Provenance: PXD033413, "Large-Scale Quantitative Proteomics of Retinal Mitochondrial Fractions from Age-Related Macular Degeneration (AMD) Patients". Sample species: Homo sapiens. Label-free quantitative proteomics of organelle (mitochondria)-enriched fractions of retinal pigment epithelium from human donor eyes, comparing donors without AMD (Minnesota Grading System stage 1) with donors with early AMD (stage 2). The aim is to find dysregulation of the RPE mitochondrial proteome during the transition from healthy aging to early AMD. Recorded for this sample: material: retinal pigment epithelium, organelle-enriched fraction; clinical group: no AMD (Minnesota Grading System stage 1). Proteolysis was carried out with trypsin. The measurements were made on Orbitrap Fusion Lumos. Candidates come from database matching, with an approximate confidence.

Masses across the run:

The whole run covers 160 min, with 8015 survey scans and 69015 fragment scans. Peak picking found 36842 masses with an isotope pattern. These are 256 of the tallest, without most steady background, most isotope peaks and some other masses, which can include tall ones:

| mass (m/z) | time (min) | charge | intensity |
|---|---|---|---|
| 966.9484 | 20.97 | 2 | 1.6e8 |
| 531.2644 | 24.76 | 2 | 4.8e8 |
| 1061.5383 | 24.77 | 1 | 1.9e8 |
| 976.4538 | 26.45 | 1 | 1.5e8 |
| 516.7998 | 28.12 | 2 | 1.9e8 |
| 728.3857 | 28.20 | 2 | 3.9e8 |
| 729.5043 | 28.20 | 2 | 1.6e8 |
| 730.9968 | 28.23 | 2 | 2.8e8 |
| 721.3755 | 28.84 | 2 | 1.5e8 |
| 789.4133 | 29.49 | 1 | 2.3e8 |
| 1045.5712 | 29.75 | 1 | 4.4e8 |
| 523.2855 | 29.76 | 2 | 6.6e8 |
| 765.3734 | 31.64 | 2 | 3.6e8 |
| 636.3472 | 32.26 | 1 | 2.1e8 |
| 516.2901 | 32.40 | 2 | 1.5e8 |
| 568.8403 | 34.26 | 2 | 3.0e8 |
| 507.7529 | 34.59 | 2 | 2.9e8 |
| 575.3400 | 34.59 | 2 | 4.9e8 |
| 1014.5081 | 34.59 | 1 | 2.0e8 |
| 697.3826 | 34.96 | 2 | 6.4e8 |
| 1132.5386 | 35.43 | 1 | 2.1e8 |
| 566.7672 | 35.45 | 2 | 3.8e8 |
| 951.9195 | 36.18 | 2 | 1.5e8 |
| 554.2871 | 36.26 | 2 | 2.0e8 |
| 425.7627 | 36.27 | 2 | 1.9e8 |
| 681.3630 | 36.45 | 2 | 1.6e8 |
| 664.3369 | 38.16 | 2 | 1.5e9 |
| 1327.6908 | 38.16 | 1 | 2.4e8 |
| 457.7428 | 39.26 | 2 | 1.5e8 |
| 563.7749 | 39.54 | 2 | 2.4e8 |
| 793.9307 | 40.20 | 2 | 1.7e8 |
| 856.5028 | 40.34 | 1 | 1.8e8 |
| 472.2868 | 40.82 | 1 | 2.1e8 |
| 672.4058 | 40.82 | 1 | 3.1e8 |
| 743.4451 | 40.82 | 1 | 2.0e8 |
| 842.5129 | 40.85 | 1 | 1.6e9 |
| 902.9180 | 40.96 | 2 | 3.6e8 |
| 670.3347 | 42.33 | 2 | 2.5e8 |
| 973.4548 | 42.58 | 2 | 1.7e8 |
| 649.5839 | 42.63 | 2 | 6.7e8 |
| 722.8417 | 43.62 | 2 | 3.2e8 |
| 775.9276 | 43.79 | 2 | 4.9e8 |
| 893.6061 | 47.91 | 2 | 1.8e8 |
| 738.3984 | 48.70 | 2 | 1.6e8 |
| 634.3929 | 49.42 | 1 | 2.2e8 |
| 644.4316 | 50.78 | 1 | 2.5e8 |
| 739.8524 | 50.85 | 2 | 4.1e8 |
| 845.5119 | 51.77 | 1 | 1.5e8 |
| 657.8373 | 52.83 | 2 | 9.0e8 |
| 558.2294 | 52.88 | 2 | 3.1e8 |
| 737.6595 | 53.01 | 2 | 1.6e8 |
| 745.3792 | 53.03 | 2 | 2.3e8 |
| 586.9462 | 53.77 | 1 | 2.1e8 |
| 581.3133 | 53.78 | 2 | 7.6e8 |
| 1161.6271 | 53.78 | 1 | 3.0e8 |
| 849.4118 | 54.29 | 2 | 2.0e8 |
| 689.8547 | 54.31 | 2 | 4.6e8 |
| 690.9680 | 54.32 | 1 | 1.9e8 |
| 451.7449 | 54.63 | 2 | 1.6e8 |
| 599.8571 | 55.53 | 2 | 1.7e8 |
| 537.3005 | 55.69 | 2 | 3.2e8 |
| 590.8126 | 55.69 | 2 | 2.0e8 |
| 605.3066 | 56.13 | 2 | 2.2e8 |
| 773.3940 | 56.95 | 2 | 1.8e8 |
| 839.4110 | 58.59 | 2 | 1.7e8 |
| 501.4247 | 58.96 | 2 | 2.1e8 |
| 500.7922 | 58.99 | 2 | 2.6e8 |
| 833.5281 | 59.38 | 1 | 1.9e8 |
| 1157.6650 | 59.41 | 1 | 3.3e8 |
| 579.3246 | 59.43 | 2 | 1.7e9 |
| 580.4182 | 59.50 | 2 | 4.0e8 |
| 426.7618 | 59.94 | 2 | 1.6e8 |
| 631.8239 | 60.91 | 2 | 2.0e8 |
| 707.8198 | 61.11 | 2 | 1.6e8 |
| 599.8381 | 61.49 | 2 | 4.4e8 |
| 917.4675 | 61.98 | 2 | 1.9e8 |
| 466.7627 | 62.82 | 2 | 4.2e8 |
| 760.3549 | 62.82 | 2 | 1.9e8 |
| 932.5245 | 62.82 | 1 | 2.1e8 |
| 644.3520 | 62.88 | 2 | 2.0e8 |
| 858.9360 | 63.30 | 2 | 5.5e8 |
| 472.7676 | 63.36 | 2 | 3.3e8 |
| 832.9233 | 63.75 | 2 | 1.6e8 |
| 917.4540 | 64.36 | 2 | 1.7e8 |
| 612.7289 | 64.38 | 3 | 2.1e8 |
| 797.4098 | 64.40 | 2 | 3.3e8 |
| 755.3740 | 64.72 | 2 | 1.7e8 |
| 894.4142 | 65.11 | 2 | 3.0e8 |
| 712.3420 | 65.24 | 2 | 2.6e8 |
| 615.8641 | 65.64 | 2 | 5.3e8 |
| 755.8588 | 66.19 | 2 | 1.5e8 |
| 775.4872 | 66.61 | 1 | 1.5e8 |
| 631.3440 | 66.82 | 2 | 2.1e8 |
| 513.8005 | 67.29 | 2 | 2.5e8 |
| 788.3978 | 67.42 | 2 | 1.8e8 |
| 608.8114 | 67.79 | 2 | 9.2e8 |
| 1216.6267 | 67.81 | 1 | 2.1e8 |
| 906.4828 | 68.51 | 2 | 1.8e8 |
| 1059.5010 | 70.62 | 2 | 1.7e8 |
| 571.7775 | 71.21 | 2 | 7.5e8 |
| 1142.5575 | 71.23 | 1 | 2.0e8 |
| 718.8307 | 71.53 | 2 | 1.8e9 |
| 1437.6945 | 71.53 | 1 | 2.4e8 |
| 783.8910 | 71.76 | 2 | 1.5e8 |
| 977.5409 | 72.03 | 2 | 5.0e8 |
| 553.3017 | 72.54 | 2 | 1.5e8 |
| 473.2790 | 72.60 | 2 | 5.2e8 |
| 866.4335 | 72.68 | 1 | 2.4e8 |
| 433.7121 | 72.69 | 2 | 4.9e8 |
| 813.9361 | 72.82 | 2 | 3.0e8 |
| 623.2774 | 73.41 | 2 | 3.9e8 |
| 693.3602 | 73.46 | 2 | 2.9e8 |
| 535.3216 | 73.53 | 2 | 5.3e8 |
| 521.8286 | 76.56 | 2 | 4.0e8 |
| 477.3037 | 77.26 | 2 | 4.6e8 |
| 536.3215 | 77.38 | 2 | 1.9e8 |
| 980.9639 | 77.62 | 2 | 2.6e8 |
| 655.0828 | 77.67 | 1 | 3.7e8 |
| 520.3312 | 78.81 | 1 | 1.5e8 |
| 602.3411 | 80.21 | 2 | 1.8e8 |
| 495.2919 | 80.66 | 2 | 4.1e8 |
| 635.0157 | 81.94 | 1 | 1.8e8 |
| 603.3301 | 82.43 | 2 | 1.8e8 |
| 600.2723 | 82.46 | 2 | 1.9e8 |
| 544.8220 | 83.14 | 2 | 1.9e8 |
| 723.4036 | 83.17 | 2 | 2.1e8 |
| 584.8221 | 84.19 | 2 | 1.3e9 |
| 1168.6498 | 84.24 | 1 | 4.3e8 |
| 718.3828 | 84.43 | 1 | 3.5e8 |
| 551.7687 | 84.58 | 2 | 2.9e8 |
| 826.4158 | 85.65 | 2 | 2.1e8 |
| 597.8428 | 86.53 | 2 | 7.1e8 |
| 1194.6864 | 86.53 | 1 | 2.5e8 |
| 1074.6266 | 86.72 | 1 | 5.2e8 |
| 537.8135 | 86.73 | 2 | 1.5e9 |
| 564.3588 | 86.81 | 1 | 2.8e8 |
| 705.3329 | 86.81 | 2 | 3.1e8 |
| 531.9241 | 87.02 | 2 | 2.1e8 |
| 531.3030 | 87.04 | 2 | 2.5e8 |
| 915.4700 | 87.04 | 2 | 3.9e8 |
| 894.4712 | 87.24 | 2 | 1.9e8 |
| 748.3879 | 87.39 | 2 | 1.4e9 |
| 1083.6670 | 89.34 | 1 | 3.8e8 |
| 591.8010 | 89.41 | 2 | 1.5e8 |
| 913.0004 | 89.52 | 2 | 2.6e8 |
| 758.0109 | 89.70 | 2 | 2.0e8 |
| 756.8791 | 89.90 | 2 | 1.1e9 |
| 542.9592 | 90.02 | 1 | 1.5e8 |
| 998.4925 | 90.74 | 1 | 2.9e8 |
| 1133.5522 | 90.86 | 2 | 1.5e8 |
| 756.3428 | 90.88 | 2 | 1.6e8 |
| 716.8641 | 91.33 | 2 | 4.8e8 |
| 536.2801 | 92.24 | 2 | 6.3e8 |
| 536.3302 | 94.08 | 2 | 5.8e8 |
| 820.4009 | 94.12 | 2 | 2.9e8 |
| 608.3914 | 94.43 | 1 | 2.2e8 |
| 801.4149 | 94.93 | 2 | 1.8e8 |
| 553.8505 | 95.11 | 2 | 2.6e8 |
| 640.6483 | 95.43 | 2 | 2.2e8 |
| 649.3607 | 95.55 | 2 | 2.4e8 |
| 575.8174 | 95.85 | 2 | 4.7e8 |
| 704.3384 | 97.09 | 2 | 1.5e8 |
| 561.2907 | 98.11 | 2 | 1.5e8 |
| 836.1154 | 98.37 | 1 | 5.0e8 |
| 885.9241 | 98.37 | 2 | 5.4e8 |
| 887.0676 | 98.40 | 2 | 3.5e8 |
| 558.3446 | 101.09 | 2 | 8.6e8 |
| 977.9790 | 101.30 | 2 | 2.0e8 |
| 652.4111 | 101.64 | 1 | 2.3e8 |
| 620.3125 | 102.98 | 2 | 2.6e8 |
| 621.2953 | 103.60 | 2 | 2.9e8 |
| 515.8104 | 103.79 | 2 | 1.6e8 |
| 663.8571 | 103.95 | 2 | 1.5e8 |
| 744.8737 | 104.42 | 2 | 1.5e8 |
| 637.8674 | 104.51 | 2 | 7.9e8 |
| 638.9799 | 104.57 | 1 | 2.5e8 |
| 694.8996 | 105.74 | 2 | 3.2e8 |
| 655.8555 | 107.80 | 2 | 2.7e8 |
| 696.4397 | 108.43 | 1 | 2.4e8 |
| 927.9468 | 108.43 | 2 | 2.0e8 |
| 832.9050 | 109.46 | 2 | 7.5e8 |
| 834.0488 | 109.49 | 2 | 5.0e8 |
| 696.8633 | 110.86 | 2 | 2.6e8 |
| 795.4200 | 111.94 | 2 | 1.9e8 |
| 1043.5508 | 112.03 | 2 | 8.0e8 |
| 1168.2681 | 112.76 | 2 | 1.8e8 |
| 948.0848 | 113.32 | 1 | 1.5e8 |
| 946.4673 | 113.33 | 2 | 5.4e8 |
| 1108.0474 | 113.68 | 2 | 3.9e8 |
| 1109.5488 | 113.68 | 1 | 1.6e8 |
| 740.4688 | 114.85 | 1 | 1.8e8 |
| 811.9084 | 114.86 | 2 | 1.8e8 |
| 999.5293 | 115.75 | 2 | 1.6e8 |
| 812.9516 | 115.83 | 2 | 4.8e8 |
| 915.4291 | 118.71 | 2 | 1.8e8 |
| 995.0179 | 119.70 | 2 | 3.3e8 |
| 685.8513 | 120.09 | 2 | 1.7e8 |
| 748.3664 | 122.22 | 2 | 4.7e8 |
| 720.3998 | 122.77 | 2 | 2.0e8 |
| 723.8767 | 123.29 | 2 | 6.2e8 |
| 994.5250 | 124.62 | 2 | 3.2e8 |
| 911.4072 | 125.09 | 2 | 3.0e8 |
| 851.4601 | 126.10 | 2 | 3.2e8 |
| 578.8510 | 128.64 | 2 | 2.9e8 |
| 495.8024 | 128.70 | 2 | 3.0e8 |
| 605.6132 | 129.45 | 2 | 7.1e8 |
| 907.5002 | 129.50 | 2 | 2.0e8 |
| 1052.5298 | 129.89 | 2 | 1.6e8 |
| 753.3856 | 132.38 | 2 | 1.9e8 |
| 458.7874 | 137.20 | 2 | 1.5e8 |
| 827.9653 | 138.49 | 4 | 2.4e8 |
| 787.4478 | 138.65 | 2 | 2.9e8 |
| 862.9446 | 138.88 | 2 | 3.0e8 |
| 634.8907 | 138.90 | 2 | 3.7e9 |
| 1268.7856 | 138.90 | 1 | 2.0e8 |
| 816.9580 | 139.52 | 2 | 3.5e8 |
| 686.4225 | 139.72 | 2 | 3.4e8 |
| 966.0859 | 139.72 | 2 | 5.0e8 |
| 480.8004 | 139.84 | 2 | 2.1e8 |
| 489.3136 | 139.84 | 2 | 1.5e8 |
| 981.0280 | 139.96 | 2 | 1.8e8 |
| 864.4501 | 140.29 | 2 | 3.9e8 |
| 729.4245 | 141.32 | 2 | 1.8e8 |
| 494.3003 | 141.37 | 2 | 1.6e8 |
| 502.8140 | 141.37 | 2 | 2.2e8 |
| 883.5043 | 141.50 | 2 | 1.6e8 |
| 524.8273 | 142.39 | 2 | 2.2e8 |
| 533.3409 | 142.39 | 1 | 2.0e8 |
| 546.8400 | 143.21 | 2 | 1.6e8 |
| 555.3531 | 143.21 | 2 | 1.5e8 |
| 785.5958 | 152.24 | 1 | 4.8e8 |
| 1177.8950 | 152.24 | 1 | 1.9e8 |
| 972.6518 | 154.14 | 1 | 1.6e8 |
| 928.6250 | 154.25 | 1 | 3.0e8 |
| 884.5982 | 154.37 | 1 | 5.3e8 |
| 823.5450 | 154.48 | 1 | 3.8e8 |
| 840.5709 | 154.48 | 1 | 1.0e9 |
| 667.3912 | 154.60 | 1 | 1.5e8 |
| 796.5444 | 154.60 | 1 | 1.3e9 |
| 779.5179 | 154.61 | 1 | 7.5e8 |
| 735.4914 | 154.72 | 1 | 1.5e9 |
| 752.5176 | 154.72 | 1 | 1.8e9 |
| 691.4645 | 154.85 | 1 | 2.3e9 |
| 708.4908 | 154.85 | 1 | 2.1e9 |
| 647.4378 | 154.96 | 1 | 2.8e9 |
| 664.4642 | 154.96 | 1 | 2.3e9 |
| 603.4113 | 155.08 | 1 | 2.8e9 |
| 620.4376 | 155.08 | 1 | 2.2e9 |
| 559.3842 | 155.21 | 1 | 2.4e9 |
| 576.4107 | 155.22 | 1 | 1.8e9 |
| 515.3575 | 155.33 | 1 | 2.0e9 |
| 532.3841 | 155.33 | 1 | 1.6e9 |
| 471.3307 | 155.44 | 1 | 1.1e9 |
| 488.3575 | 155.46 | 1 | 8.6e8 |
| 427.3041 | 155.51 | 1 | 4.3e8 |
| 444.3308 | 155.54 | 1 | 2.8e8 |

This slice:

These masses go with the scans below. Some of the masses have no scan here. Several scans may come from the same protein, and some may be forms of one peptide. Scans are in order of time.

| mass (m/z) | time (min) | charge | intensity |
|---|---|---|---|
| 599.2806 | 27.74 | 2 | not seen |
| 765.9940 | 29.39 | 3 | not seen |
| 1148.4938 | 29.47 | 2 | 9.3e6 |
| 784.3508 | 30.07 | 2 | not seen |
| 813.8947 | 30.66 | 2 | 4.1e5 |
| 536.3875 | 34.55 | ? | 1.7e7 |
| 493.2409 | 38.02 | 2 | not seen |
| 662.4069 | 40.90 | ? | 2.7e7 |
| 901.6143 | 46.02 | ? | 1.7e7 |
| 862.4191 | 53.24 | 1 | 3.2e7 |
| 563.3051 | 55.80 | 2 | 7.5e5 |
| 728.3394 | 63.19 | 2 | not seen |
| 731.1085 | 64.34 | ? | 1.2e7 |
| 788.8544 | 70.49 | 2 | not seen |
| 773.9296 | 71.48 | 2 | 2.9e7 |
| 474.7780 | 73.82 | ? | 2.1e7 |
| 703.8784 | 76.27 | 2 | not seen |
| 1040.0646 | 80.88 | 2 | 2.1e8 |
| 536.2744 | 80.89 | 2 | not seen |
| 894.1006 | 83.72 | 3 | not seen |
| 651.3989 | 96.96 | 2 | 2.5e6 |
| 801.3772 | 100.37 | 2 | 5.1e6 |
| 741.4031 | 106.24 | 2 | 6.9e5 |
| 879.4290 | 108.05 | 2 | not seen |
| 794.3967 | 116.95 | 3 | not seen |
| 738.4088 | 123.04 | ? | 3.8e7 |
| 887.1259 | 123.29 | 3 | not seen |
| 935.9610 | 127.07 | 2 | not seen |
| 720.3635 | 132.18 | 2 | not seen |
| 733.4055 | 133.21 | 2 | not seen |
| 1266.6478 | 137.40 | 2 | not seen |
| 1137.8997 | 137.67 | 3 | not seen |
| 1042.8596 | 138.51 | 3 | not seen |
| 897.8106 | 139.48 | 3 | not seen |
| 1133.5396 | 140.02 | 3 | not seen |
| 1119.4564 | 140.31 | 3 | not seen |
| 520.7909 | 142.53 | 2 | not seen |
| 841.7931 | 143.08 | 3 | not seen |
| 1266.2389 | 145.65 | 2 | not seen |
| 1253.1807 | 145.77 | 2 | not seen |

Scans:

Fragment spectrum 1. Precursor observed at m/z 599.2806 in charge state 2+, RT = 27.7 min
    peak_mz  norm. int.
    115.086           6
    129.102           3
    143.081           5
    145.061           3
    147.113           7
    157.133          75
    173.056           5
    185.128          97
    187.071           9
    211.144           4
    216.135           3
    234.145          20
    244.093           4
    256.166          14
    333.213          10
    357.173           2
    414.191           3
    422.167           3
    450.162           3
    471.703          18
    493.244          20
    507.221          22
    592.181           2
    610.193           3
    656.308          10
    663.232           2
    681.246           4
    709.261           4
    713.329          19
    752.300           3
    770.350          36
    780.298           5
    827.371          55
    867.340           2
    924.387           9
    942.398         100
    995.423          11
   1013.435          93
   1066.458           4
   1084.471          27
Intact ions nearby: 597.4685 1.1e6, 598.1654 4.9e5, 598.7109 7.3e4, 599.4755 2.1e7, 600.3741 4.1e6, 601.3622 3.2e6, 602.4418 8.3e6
Best hit: LAAN[+0.9840]GGGYC[+57.0215]VSK, 99%
Assigned peaks: 147.113 [y1], 234.145 [y2], 333.213 [y3], 493.244 [y4], 656.308 [y5], 713.329 [y6], 770.350 [y7], 827.371 [y8], 414.191 [y8²⁺], 942.398 [y9], 471.703 [y9²⁺], 1013.435 [y10], 507.221 [y10²⁺], 1084.471 [y11], 185.128 [b2], 256.166 [b3], 129.102 [y1-H2O], 216.135 [y2-H2O], 924.387 [y9-H2O], 995.423 [y10-H2O], 1066.458 [y11-H2O], 157.133 [a2], 115.086 [internal AA-CO], 143.081 [internal AA], 145.061 [internal N[+0.9840]G-CO], 173.056 [internal N[+0.9840]G], 187.071 [internal AN[+0.9840]], 244.093 [internal AN[+0.9840]G]

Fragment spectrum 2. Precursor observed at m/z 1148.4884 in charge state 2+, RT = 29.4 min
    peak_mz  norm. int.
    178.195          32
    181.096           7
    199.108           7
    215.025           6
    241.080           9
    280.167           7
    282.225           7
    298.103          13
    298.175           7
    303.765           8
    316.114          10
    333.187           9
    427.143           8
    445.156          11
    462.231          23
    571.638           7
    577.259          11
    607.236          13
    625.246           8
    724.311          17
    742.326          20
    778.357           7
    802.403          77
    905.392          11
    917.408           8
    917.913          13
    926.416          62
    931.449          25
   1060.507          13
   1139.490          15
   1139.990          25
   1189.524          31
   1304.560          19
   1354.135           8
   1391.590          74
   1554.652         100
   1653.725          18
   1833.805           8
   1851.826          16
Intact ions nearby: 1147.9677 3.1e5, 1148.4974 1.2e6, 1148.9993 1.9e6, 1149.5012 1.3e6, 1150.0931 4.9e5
Best hit: EGEEPTVYSDEEEPKDESAR, 99%
Assigned peaks: 333.187 [y3], 462.231 [y4], 577.259 [y5], 802.403 [y7], 931.449 [y8], 1189.524 [y10], 1304.560 [y11], 1391.590 [y12], 1554.652 [y13], 1653.725 [y14], 1851.826 [y16], 926.416 [y16²⁺], 316.114 [b3], 445.156 [b4], 742.326 [b7], 905.392 [b8], 1833.805 [y16-H2O], 917.408 [y16-H2O²⁺], 917.913 [y16-NH3²⁺], 298.103 [b3-H2O], 427.143 [b4-H2O], 625.246 [b6-H2O], 724.311 [b7-H2O], 1139.490 [precursor-H2O²⁺], 1139.990 [precursor-NH3²⁺], 181.096 [internal PT-H2O], 199.108 [internal PT], 280.167 [internal PTV-H2O], 298.175 [internal PTV]

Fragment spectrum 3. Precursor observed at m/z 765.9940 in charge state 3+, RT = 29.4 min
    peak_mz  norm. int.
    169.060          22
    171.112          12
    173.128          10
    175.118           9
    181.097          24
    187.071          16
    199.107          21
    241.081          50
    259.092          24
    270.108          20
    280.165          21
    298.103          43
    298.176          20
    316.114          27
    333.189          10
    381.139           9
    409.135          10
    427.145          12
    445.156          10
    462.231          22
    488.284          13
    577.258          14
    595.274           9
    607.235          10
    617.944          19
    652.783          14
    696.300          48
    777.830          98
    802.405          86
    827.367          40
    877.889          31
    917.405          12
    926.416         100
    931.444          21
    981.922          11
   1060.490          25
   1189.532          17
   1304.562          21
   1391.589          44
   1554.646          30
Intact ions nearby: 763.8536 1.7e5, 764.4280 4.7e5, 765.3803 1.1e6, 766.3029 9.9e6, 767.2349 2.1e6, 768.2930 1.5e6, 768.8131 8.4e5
The same neutral mass as scan 2, at another charge and at about the same time. Recurring here: scan 2's y5, y7, y8, y10, y11, y12, y13 and y16²⁺.
Best hit: EGEEPTVYSDEEEPKDESAR, 99%
Assigned peaks: 175.118 [y1], 333.189 [y3], 462.231 [y4], 577.258 [y5], 802.405 [y7], 931.444 [y8], 1060.490 [y9], 1189.532 [y10], 595.274 [y10²⁺], 1304.562 [y11], 652.783 [y11²⁺], 1391.589 [y12], 696.300 [y12²⁺], 1554.646 [y13], 777.830 [y13²⁺], 827.367 [y14²⁺], 877.889 [y15²⁺], 926.416 [y16²⁺], 187.071 [b2], 316.114 [b3], 445.156 [b4], 917.405 [y16-H2O²⁺], 981.922 [y17-H2O²⁺], 169.060 [b2-H2O], 298.103 [b3-H2O], 427.145 [b4-H2O], 171.112 [internal PT-CO], 181.097 [internal PT-H2O], 199.107 [internal PT], 241.081 [internal EE-H2O], 259.092 [internal EE], 280.165 [internal PTV-H2O], 298.176 [internal PTV]

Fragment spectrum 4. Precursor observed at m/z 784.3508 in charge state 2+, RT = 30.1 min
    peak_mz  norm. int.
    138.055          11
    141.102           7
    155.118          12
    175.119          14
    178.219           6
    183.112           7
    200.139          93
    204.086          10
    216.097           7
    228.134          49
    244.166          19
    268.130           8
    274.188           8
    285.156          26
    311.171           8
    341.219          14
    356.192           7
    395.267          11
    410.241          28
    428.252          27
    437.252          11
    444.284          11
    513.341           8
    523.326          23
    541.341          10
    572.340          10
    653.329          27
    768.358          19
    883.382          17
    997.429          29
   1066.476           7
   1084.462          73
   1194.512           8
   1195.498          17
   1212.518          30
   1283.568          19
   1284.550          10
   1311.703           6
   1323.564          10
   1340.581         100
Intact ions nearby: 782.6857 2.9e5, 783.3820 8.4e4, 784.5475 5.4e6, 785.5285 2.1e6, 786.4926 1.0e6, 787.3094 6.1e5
Best hit: NIGAQSNDDSEYVR, 99%
Assigned peaks: 175.119 [y1], 274.188 [y2], 437.252 [y3], 653.329 [y5], 768.358 [y6], 883.382 [y7], 997.429 [y8], 1084.462 [y9], 1212.518 [y10], 1283.568 [y11], 1340.581 [y12], 228.134 [b2], 285.156 [b3], 356.192 [b4], 1194.512 [y10-H2O], 1195.498 [y10-NH3], 1323.564 [y12-NH3], 268.130 [b3-NH3], 200.139 [a2], 216.097 [internal QS]

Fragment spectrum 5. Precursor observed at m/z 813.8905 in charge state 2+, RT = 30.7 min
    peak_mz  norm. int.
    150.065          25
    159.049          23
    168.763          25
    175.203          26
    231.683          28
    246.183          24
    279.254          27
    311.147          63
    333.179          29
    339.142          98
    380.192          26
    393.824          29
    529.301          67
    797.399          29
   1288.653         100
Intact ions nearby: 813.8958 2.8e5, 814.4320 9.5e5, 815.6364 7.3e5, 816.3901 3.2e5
Best hit: GSGHPAYAEVEPVGEK, 60%
Assigned peaks: 333.179 [y3], 529.301 [y5], 1288.653 [y12], 339.142 [b4], 311.147 [a4]

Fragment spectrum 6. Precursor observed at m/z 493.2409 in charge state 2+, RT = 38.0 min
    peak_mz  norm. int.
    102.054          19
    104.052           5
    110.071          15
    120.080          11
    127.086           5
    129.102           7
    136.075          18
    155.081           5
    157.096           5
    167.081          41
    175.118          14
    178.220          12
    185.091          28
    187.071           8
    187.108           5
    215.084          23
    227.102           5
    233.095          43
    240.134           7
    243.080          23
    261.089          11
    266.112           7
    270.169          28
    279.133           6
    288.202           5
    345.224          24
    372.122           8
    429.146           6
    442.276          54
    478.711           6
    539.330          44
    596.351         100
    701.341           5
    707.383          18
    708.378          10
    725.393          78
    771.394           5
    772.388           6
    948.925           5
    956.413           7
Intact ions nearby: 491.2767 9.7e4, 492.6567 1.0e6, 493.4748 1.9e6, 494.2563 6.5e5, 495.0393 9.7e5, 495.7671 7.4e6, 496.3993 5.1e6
Best hit: EMEGPPGLR, 99%
Assigned peaks: 175.118 [y1], 288.202 [y2], 345.224 [y3], 442.276 [y4], 539.330 [y5], 270.169 [y5²⁺], 596.351 [y6], 725.393 [y7], 261.089 [b2], 707.383 [y7-H2O], 243.080 [b2-H2O], 372.122 [b3-H2O], 429.146 [b4-H2O], 102.054 [a1], 233.095 [a2], 127.086 [internal GP-CO], 155.081 [internal GP], 187.071 [internal EG], 104.052 [immonium M]

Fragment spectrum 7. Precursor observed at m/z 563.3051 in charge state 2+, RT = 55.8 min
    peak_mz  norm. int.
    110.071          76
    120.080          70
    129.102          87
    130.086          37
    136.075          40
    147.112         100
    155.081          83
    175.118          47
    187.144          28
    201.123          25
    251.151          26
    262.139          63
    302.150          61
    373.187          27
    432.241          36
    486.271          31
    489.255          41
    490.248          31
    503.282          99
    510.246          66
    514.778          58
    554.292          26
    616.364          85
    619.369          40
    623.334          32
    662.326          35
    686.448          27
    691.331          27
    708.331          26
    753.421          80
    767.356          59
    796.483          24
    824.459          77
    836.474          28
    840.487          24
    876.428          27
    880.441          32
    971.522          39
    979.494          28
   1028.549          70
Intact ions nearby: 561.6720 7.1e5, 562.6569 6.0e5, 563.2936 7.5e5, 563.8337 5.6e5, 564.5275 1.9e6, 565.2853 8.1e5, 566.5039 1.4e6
Best hit: PGFAHLAGLDK, 99%
Assigned peaks: 147.112 [y1], 262.139 [y2], 432.241 [y4], 503.282 [y5], 616.364 [y6], 753.421 [y7], 824.459 [y8], 971.522 [y9], 486.271 [y9²⁺], 1028.549 [y10], 514.778 [y10²⁺], 155.081 [b2], 302.150 [b3], 373.187 [b4], 510.246 [b5], 623.334 [b6], 979.494 [b10], 490.248 [b10²⁺], 129.102 [y1-H2O], 130.086 [y1-NH3], 554.292 [precursor-H2O²⁺], 251.151 [internal HL], 110.071 [immonium H], 120.080 [immonium F]

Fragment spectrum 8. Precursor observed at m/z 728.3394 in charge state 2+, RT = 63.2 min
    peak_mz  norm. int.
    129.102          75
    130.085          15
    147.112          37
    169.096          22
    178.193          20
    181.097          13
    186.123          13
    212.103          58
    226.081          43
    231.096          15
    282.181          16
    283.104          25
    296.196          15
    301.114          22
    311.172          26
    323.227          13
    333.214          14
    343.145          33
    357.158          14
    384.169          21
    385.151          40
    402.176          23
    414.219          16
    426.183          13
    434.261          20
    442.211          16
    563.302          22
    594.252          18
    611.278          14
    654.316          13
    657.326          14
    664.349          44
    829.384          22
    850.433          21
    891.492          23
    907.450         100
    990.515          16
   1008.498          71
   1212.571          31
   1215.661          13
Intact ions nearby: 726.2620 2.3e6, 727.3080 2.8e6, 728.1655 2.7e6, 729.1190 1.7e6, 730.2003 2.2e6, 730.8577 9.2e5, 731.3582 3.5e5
Best hit: ENGFTGWTETSVK, 99%
Assigned peaks: 147.112 [y1], 333.214 [y3], 434.261 [y4], 563.302 [y5], 664.349 [y6], 850.433 [y7], 907.450 [y8], 1008.498 [y9], 301.114 [b3], 129.102 [y1-H2O], 130.085 [y1-NH3], 226.081 [b2-H2O], 283.104 [b3-H2O], 231.096 [internal TE]

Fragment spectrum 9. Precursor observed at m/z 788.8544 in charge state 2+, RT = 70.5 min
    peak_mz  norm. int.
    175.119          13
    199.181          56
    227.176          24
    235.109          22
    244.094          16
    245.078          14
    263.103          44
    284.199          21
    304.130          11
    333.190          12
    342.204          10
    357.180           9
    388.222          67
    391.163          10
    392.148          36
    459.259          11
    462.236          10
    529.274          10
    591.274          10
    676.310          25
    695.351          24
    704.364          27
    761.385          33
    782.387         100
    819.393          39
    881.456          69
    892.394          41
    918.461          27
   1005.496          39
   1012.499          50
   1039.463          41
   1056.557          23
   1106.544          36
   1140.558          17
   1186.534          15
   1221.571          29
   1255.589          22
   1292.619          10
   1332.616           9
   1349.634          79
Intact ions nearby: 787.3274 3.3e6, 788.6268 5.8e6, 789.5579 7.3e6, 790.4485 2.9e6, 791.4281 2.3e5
Best hit: SSFDQMVSGTSFQR, 99%
Assigned peaks: 175.119 [y1], 695.351 [y6], 782.387 [y7], 881.456 [y8], 1012.499 [y9], 1140.558 [y10], 1255.589 [y11], 304.130 [b3-H2O], 391.163 [internal FDQ]
Apparently also in the isolation window: ILGADTSVDLEETGR (2+), giving 227.176 [b2], 284.199 [b3], 333.190 [y3], 462.236 [y4], 704.364 [y6], 819.393 [y7], 918.461 [y8], 1005.496 [y9], 1106.544 [y10], 1221.571 [y11], 1349.634 [y13]

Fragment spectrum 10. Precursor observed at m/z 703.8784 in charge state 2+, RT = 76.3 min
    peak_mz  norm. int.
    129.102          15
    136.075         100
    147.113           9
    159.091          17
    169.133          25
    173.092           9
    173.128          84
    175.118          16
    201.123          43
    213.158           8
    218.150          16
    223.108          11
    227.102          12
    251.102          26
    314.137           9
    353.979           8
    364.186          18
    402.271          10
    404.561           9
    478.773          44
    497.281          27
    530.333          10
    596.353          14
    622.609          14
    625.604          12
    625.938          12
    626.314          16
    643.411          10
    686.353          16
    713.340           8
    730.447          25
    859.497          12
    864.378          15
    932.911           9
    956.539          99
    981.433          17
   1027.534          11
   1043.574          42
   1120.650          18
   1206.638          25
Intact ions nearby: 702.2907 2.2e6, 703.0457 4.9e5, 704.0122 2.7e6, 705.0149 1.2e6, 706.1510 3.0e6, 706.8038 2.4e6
Best hit: SLYSPESIQAIAK, 99%
Assigned peaks: 147.113 [y1], 218.150 [y2], 402.271 [y4], 530.333 [y5], 643.411 [y6], 730.447 [y7], 859.497 [y8], 956.539 [y9], 478.773 [y9²⁺], 1043.574 [y10], 1206.638 [y11], 201.123 [b2], 364.186 [b3], 129.102 [y1-H2O], 173.128 [a2], 223.108 [internal YS-CO], 227.102 [internal PE], 251.102 [internal YS], 314.137 [internal SPE], 626.314 [internal PESIQA], 136.075 [immonium Y]

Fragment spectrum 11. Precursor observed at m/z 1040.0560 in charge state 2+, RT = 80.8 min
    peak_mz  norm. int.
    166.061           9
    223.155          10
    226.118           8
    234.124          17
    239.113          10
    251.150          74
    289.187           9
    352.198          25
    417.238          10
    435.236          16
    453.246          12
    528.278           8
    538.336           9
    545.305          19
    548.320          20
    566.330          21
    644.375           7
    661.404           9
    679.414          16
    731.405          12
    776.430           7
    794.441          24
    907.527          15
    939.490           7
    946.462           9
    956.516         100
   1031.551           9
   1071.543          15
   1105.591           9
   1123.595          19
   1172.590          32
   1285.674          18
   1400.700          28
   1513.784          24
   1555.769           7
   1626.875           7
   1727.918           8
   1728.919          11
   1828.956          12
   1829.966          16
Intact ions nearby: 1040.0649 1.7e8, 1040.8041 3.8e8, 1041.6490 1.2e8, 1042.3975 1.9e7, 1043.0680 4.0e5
Best hit: LHTTLLDITDPQSVQQAAK, 99%
Assigned peaks: 289.187 [y3], 545.305 [y5], 644.375 [y6], 731.405 [y7], 956.516 [y9], 1071.543 [y10], 1172.590 [y11], 1285.674 [y12], 1400.700 [y13], 1513.784 [y14], 1626.875 [y15], 1727.918 [y16], 1828.956 [y17], 251.150 [b2], 352.198 [b3], 453.246 [b4], 566.330 [b5], 679.414 [b6], 794.441 [b7], 907.527 [b8], 1123.595 [b10], 528.278 [y5-NH3], 939.490 [y9-NH3], 435.236 [b4-H2O], 548.320 [b5-H2O], 661.404 [b6-H2O], 776.430 [b7-H2O], 1105.591 [b10-H2O], 223.155 [a2], 538.336 [a5], 1031.551 [precursor-NH3²⁺], 226.118 [internal PQ], 239.113 [internal HT], 1728.919 [y16 M+1], 1829.966 [y17 M+1]

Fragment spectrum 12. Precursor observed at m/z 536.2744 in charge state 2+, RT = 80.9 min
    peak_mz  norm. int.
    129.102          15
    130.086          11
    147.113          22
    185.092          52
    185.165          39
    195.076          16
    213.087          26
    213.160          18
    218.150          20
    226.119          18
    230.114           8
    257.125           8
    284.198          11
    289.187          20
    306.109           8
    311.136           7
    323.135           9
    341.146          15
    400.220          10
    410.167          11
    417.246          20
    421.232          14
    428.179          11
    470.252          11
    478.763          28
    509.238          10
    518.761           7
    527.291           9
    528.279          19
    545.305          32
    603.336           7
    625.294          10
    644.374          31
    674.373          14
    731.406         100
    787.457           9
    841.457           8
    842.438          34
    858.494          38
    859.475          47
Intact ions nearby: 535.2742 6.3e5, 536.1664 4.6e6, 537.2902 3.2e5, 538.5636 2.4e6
Against scan 11, the neutral mass is about 1007.56 Da lighter. The peaks in common include that scan's y3, y5, y6 and y7.
Best hit: DPQSVQQAAK, 99%
Assigned peaks: 147.113 [y1], 218.150 [y2], 289.187 [y3], 417.246 [y4], 545.305 [y5], 644.374 [y6], 731.406 [y7], 478.763 [y9²⁺], 213.087 [b2], 341.146 [b3], 428.179 [b4], 129.102 [y1-H2O], 130.086 [y1-NH3], 400.220 [y4-NH3], 528.279 [y5-NH3], 841.457 [y8-H2O], 842.438 [y8-NH3], 421.232 [y8-H2O²⁺], 470.252 [y9-NH3²⁺], 195.076 [b2-H2O], 323.135 [b3-H2O], 410.167 [b4-H2O], 509.238 [b5-H2O], 185.092 [a2], 226.119 [internal PQ], 257.125 [internal QQ]

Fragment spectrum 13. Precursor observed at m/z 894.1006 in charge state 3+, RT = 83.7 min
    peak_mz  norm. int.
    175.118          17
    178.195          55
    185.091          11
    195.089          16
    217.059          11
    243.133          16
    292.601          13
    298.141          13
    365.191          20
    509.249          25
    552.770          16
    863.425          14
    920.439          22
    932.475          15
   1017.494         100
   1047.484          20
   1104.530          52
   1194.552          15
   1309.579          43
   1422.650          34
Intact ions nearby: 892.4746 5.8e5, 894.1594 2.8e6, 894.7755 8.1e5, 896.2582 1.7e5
Best hit: GELETLGTTYPAETLSPGGNATQSGTK, 60%
Assigned peaks: 863.425 [y9], 920.439 [y10], 1017.494 [y11], 509.249 [y11²⁺], 1104.530 [y12], 552.770 [y12²⁺], 1047.484 [b10-H2O], 185.091 [internal SP], 243.133 [internal EL], 298.141 [internal PAE]

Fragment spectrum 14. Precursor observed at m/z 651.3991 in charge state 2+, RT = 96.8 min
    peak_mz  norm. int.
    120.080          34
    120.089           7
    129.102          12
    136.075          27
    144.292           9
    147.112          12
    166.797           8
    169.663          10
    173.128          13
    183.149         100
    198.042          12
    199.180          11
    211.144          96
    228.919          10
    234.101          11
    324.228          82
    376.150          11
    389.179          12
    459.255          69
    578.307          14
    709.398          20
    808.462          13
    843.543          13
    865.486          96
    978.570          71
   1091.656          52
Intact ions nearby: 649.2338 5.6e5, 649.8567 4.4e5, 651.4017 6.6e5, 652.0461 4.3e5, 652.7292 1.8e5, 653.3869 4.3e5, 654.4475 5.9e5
Best hit: LPFLGLALSSRK, 20%; else LPLFGLALSSRK, 10%
Assigned peaks under the best match: 147.112 [y1], 1091.656 [y10], 211.144 [b2], 129.102 [y1-H2O], 183.149 [a2], 120.080 [immonium F]

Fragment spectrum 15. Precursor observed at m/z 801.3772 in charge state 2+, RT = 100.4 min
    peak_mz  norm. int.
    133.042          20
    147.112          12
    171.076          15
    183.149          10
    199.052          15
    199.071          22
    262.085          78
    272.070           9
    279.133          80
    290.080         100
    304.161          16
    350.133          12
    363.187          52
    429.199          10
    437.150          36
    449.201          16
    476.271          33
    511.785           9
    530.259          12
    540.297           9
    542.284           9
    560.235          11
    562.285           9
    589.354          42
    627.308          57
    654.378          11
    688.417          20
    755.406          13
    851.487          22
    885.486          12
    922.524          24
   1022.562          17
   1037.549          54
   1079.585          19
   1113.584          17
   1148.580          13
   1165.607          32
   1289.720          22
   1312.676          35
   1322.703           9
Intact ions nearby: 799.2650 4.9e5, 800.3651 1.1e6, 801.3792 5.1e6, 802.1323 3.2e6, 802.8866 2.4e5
Best hit: C[+57.0215]EFQDAYVLLSEK, 99%
Assigned peaks: 147.112 [y1], 363.187 [y3], 476.271 [y4], 589.354 [y5], 688.417 [y6], 851.487 [y7], 922.524 [y8], 1037.549 [y9], 1165.607 [y10], 1312.676 [y11], 290.080 [b2], 437.150 [b3], 1148.580 [y10-NH3], 272.070 [b2-H2O], 133.042 [a1], 262.085 [a2], 350.133 [internal DAY], 449.201 [internal DAYV]

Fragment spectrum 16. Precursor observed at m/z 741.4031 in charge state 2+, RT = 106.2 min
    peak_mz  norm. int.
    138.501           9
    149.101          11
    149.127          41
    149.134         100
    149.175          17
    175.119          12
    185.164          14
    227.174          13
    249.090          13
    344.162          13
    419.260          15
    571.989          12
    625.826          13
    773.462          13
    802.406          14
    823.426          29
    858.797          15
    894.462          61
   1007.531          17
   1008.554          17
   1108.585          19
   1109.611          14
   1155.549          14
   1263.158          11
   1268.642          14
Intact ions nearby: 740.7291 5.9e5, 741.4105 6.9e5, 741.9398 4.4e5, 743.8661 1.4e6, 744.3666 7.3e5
Best hit: LIM[+15.9949]TLAFTTLGER, 99%
Assigned peaks: 175.119 [y1], 823.426 [y7], 894.462 [y8], 1108.585 [y10], 227.174 [b2]

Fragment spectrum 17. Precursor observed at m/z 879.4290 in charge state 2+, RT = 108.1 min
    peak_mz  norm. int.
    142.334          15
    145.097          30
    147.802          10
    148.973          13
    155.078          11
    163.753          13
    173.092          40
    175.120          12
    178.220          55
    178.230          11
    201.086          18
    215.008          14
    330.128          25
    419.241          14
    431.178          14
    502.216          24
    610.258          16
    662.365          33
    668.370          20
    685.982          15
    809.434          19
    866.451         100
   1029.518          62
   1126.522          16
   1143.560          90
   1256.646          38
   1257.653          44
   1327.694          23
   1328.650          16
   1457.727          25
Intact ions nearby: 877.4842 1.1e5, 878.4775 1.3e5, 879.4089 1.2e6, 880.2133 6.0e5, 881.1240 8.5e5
Best hit: TAEEALNYGFSGVMLR, 99%
Assigned peaks: 175.120 [y1], 419.241 [y3], 662.365 [y6], 809.434 [y7], 866.451 [y8], 1029.518 [y9], 1143.560 [y10], 1256.646 [y11], 1327.694 [y12], 173.092 [b2], 431.178 [b4], 502.216 [b5], 1126.522 [y10-NH3], 145.097 [a2], 201.086 [internal AE], 330.128 [internal AEE], 1257.653 [y11 M+1]

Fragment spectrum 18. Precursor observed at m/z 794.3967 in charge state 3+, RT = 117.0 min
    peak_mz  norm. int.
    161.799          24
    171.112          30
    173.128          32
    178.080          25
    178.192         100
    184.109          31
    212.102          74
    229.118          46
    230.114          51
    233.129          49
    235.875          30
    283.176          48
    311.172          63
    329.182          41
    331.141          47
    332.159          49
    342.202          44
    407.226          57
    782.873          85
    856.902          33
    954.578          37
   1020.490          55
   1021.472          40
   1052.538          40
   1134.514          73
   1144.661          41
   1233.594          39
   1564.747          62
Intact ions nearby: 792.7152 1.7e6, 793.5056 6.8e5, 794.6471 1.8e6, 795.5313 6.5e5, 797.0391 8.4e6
Best hit: GATVVELFPYAVNPDHYTPYK, 90%
Assigned peaks: 407.226 [y3], 1020.490 [y8], 1134.514 [y9], 1233.594 [y10], 1564.747 [y13], 782.873 [y13²⁺], 230.114 [b3], 329.182 [b4], 212.102 [b3-H2O], 311.172 [b4-H2O], 171.112 [internal AV], 229.118 [internal VE], 332.159 [internal PYA], 342.202 [internal VEL]

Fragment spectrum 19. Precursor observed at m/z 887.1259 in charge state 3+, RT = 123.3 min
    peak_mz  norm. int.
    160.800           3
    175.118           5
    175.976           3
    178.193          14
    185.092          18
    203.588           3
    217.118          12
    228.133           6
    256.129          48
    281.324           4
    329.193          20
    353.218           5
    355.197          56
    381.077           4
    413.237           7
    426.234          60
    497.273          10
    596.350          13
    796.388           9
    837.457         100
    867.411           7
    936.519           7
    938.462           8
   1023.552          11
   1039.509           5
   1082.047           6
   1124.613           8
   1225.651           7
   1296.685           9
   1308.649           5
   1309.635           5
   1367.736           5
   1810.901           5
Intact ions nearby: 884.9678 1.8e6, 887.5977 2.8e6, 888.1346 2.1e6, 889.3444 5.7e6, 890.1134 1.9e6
Best hit: [+42.0106]-AAAVAAPLAAGGEEAAATTSVPGSPGLPGR, 99%
Assigned peaks: 175.118 [y1], 329.193 [y3], 596.350 [y6], 837.457 [y9], 936.519 [y10], 1023.552 [y11], 1124.613 [y12], 1225.651 [y13], 1296.685 [y14], 1367.736 [y15], 1810.901 [y20], 1082.047 [y24²⁺], 185.092 [b2], 256.129 [b3], 355.197 [b4], 426.234 [b5], 497.273 [b6], 228.133 [a3], 353.218 [internal AAPL]

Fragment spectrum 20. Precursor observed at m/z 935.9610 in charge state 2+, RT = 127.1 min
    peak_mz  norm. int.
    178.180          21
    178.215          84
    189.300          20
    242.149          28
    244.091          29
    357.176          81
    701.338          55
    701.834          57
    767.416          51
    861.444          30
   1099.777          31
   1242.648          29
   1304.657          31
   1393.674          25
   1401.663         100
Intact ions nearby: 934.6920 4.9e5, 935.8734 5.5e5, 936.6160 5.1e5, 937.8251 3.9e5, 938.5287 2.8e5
Best hit: LQDLPPC[+57.0215]WGLDIVC[+57.0215]GK, 90%
Assigned peaks: 861.444 [y8], 1401.663 [y12], 701.338 [y12²⁺], 242.149 [b2], 357.176 [b3], 244.091 [internal QD], 701.834 [y12²⁺ M+1]

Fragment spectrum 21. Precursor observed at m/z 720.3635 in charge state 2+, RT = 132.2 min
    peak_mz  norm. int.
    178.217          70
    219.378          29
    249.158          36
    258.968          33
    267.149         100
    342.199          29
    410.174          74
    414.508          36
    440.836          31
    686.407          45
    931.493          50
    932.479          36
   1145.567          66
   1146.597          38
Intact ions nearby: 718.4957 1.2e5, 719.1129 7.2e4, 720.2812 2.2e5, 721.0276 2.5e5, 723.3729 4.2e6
Best hit: FFDVMNPSEILK, 85%
Assigned peaks: 686.407 [y6], 931.493 [y8], 1145.567 [y10], 410.174 [b3], 267.149 [a2]

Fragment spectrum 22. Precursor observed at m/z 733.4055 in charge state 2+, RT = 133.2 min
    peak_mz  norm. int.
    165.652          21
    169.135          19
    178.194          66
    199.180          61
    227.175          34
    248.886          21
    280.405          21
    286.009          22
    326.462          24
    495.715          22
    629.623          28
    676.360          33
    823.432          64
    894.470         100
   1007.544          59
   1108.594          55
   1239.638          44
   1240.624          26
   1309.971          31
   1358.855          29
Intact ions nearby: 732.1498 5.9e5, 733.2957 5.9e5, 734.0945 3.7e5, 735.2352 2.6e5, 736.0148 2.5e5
Against scan 16, this peptide measures about 16.00 Da lighter. The peaks in common include scan 16's b2, y7, y8 and y10.
Best hit: LIMTLAFTTLGER, 99%
Assigned peaks: 676.360 [y6], 823.432 [y7], 894.470 [y8], 1007.544 [y9], 1108.594 [y10], 1239.638 [y11], 227.175 [b2], 199.180 [a2]

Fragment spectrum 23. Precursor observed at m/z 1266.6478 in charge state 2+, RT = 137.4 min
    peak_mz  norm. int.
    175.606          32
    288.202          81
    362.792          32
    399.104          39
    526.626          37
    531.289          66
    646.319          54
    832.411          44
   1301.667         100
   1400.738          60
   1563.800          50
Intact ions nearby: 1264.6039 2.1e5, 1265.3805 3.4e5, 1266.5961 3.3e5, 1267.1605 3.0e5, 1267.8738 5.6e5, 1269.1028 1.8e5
Best hit: GLAADQTQALYVGDAILSVN[+0.9840]GADLR, 90%
Assigned peaks: 288.202 [y2], 531.289 [y5], 646.319 [y6], 832.411 [y8], 1301.667 [y13], 1400.738 [y14], 1563.800 [y15]

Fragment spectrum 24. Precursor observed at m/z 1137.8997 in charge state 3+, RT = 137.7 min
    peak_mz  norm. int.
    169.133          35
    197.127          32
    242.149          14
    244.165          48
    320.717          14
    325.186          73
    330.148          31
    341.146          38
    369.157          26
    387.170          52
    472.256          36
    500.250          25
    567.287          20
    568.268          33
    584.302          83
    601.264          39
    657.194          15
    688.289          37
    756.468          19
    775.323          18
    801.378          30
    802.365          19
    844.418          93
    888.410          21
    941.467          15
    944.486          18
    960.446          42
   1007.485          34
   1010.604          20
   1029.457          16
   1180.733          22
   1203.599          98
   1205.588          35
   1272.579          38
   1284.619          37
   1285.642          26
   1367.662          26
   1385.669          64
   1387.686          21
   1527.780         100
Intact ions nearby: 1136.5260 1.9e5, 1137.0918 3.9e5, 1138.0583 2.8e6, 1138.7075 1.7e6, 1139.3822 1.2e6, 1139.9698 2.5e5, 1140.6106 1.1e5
Best hit: QQLQSPFEGQEIPMTGIPVQPVYPYPQDPK, 90%
Assigned peaks: 244.165 [y2], 584.302 [y5], 844.418 [y7], 1007.485 [y8], 1203.599 [y10], 1527.780 [y13], 1272.579 [b11], 1385.669 [b12], 567.287 [b5-H2O], 568.268 [b5-NH3], 1367.662 [b12-H2O], 169.133 [internal PV-CO], 197.127 [internal PV], 242.149 [internal QL], 325.186 [internal PVQ], 330.148 [internal PMT], 341.146 [internal PQD], 387.170 [internal PMTG], 500.250 [internal PMTGI], 601.264 [internal PYPQD], 688.289 [internal PFEGQE]

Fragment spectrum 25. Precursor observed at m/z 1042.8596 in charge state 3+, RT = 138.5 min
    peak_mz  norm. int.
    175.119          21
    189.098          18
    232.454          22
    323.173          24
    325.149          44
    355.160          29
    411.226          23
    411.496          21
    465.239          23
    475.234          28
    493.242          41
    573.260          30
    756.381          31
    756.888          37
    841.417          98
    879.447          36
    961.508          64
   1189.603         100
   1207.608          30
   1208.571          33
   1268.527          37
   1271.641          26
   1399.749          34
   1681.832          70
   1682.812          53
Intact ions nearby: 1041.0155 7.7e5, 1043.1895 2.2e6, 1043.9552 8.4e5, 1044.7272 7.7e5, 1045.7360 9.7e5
Best hit: LFFSQQQPEQLVP[+15.9949]GPGPAPMPSDFQVLR, 45%; else LFFSQQQPEQLVPGP[+15.9949]GPAPMPSDFQVLR, 5%; else LFFSQQQPEQLVPGPGPAPM[+15.9949]PSDFQVLR, 5%
Assigned peaks under the best match: 175.119 [y1], 961.508 [y8], 1189.603 [y10], 756.381 [y14²⁺], 1681.832 [y16], 841.417 [y16²⁺], 323.173 [internal PGPA], 325.149 [internal P[+15.9949]GPG], 355.160 [internal QPE], 493.242 [internal P[+15.9949]GPGPA], 756.888 [y14²⁺ M+1]

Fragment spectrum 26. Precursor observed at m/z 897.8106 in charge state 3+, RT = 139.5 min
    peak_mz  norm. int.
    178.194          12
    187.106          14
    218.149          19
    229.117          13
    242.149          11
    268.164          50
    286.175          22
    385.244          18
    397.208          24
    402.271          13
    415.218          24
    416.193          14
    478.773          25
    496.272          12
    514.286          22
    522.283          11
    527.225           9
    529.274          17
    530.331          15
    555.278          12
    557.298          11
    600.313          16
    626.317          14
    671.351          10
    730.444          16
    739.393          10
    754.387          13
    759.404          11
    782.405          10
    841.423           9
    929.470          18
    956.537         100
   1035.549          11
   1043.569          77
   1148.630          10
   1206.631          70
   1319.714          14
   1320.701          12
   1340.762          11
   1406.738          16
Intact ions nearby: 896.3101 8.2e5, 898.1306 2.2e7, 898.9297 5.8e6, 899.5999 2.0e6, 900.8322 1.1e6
Relative to scan 10, this peptide measures about 1284.67 Da heavier. The peaks in common include that scan's y2, y4, y5, y7, y9, y9²⁺, y10 and y11.
Best hit: VSVVEPGNFIAATSLYSPESIQAIAK, 99%
Assigned peaks: 218.149 [y2], 402.271 [y4], 530.331 [y5], 730.444 [y7], 956.537 [y9], 478.773 [y9²⁺], 1043.569 [y10], 522.283 [y10²⁺], 1206.631 [y11], 1319.714 [y12], 1406.738 [y13], 187.106 [b2], 286.175 [b3], 385.244 [b4], 514.286 [b5], 782.405 [b8], 929.470 [b9], 268.164 [b3-H2O], 496.272 [b5-H2O], 229.117 [internal VE], 242.149 [internal IQ], 415.218 [internal SVVE], 416.193 [internal PGNF], 529.274 [internal PGNFI], 555.278 [internal PESIQ], 600.313 [internal PGNFIA], 626.317 [internal PESIQA]

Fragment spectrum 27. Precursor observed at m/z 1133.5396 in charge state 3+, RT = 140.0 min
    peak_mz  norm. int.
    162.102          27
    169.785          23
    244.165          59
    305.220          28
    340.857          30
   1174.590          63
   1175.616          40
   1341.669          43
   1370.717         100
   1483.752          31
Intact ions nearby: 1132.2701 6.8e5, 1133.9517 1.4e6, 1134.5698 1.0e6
Best hit: YSSDPTGALTEDSIDDTFLPVPEYINQSVPK, 60%
Assigned peaks: 244.165 [y2], 1174.590 [y10], 1370.717 [y12]

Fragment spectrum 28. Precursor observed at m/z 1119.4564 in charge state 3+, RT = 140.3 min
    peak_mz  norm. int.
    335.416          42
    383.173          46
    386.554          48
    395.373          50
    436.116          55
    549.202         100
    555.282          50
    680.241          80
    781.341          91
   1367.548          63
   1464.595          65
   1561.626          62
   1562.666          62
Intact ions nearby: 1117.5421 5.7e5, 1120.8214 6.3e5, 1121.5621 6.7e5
Best hit: C[+39.9949]EYLMELM[+15.9949]TPAAC[+57.0215]PEPPPEAPTEDDHDEL, 35%
Assigned peaks: 1367.548 [y12], 1464.595 [y13], 781.341 [y14²⁺], 436.116 [b3], 549.202 [b4], 680.241 [b5]

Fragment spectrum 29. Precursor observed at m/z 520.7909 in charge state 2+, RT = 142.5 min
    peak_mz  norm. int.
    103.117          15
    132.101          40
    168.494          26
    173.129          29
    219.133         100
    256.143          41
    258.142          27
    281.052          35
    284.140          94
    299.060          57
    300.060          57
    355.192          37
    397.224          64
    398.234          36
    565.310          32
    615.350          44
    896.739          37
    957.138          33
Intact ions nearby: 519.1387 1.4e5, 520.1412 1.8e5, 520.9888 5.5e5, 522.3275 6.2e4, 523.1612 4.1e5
Best hit: SGLPAPWISL, 99%
Assigned peaks: 132.101 [y1], 219.133 [y2], 615.350 [y5], 258.142 [b3], 355.192 [b4], 397.224 [internal PWI], 565.310 [internal PAPWI]

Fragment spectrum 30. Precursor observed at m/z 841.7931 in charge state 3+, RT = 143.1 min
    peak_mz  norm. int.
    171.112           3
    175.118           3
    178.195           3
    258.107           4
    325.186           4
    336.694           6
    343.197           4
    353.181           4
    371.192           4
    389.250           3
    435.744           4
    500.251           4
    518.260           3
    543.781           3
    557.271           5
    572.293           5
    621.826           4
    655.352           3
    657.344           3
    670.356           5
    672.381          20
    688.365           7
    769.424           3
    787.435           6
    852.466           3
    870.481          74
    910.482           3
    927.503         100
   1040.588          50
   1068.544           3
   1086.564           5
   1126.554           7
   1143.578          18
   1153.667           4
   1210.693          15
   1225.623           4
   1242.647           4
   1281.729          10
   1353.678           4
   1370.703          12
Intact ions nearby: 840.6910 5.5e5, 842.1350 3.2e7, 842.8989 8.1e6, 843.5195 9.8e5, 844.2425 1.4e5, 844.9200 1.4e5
Best hit: EAGLFGLVNNAGVAGIIGPTPWLTR, 99%
Assigned peaks: 175.118 [y1], 389.250 [y3], 672.381 [y5], 336.694 [y5²⁺], 870.481 [y7], 435.744 [y7²⁺], 927.503 [y8], 1040.588 [y9], 1153.667 [y10], 1210.693 [y11], 1281.729 [y12], 258.107 [b3], 371.192 [b4], 518.260 [b5], 688.365 [b7], 787.435 [b8], 1086.564 [b11], 1143.578 [b12], 1242.647 [b13], 1370.703 [b15], 655.352 [y5-NH3], 852.466 [y7-H2O], 910.482 [y8-NH3], 353.181 [b4-H2O], 500.251 [b5-H2O], 557.271 [b6-H2O], 670.356 [b7-H2O], 769.424 [b8-H2O], 1068.544 [b11-H2O], 1126.554 [b12-NH3], 1225.623 [b13-NH3], 1353.678 [b15-NH3], 343.197 [a4], 171.112 [internal GL]

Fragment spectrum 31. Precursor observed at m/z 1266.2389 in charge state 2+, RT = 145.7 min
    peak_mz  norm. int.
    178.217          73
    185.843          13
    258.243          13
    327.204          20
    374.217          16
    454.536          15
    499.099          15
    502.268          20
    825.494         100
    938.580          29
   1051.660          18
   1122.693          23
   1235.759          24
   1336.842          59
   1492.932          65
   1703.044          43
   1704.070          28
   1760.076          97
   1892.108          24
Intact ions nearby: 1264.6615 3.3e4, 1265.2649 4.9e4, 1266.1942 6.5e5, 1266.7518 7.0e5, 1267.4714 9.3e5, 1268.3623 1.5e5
Best hit: VLNVNTMGPIGVTLALLPLLQQAR, 99%
Assigned peaks: 374.217 [y3], 502.268 [y4], 825.494 [y7], 938.580 [y8], 1051.660 [y9], 1122.693 [y10], 1235.759 [y11], 1336.842 [y12], 1492.932 [y14], 1703.044 [y16], 1760.076 [y17], 327.204 [b3]

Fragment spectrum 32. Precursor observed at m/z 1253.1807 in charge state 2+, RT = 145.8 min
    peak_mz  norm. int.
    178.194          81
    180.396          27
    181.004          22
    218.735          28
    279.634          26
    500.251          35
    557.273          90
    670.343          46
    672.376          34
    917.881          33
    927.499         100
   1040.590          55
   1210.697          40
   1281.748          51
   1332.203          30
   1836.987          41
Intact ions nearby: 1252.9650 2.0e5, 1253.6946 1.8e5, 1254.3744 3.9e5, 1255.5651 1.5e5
Best hit: [-18.0106]-EAGLFGLVNNAGVAGIIGPTPWLTR, 30%
Assigned peaks: 672.376 [y5], 927.499 [y8], 1040.590 [y9], 1210.697 [y11], 1281.748 [y12], 500.251 [b5], 557.273 [b6], 670.343 [b7]

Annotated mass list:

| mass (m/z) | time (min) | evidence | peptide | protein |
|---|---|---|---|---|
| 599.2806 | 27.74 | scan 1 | LAAN[+0.9840]GGGYC[+57.0215]VSK | RDH5 |
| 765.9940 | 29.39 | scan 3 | EGEEPTVYSDEEEPKDESAR | PGRMC1 |
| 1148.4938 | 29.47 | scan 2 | EGEEPTVYSDEEEPKDESAR | PGRMC1 |
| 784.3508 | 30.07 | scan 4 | NIGAQSNDDSEYVR | CYP4V2 |
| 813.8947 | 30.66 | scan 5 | GSGHPAYAEVEPVGEK (uncertain) | PLXDC2, if the peptide is right |
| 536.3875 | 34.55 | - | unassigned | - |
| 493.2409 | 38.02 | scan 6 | EMEGPPGLR | H6PD |
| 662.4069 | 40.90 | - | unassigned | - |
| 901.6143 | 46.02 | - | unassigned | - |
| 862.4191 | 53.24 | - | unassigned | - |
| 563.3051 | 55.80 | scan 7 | PGFAHLAGLDK | NDUFS2 |
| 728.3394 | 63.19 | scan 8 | ENGFTGWTETSVK | RAB29 |
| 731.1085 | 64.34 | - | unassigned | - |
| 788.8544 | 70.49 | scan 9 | SSFDQMVSGTSFQR | OGDHL |
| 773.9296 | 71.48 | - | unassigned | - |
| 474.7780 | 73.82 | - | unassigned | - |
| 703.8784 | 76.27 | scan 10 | SLYSPESIQAIAK | BDH1 |
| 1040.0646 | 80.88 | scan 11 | LHTTLLDITDPQSVQQAAK | RDH5 |
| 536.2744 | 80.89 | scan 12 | DPQSVQQAAK | RDH5 |
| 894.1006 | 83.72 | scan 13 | GELETLGTTYPAETLSPGGNATQSGTK (uncertain) | BLTP1, if the peptide is right |
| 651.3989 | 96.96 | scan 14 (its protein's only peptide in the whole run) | LPFLGLALSSRK (only a guess) | ERCC2, if the peptide is right (rests on one peptide) |
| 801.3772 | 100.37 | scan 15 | C[+57.0215]EFQDAYVLLSEK | HSPD1 |
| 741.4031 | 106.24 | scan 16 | LIM[+15.9949]TLAFTTLGER | SCARB1 |
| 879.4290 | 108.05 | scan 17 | TAEEALNYGFSGVMLR | NDUFS2 |
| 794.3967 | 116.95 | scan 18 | GATVVELFPYAVNPDHYTPYK | POMGNT2 |
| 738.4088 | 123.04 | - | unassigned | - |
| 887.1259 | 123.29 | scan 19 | [+42.0106]-AAAVAAPLAAGGEEAAATTSVPGSPGLPGR | LRCH4 |
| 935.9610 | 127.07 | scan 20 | LQDLPPC[+57.0215]WGLDIVC[+57.0215]GK | BLTP1 |
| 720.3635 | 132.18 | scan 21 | FFDVMNPSEILK | SCARB1 |
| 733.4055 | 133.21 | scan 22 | LIMTLAFTTLGER | SCARB1 |
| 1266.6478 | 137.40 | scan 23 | GLAADQTQALYVGDAILSVN[+0.9840]GADLR | SNTB1 |
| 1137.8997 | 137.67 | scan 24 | QQLQSPFEGQEIPMTGIPVQPVYPYPQDPK | SHISA4 |
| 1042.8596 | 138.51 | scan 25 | LFFSQQQPEQLVP[+15.9949]GPGPAPMPSDFQVLR (only a guess) | H6PD, if the peptide is right |
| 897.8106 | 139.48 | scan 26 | VSVVEPGNFIAATSLYSPESIQAIAK | BDH1 |
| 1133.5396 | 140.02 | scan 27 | YSSDPTGALTEDSIDDTFLPVPEYINQSVPK (uncertain) | EGFR, if the peptide is right |
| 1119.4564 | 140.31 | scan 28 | C[+39.9949]EYLMELM[+15.9949]TPAAC[+57.0215]PEPPPEAPTEDDHDEL (only a guess) | PRKCSH, if the peptide is right |
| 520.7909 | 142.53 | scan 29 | SGLPAPWISL | FCGRT |
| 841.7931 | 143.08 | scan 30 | EAGLFGLVNNAGVAGIIGPTPWLTR | RDH5 |
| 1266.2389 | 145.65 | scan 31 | VLNVNTMGPIGVTLALLPLLQQAR | RDH5 |
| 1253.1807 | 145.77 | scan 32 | [-18.0106]-EAGLFGLVNNAGVAGIIGPTPWLTR (only a guess) | RDH5, if the peptide is right |

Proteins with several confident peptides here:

- Scans 1, 11, 12, 30 and 31: 5 peptides of Retinol dehydrogenase 5 (RDH5, Q92781). These scans cover residues 76-94, 102-126, 132-155 and 168-179 of its 318 residues. Scan 32 may belong here too.
- Scans 7 and 17: 2 peptides of NADH dehydrogenase [ubiquinone] iron-sulfur protein 2, mitochondrial (NDUFS2, O75306). These scans cover residues 279-294 and 427-437 of its 463 residues.
- Scans 10 and 26: 2 peptides of D-beta-hydroxybutyrate dehydrogenase, mitochondrial (BDH1, Q02338). These scans cover residues 233-258 of its 343 residues.
- Scans 16, 21 and 22: 2 peptides of Scavenger receptor class B member 1 (SCARB1, Q8WTV0). These scans cover residues 69-80 and 157-169 of its 552 residues.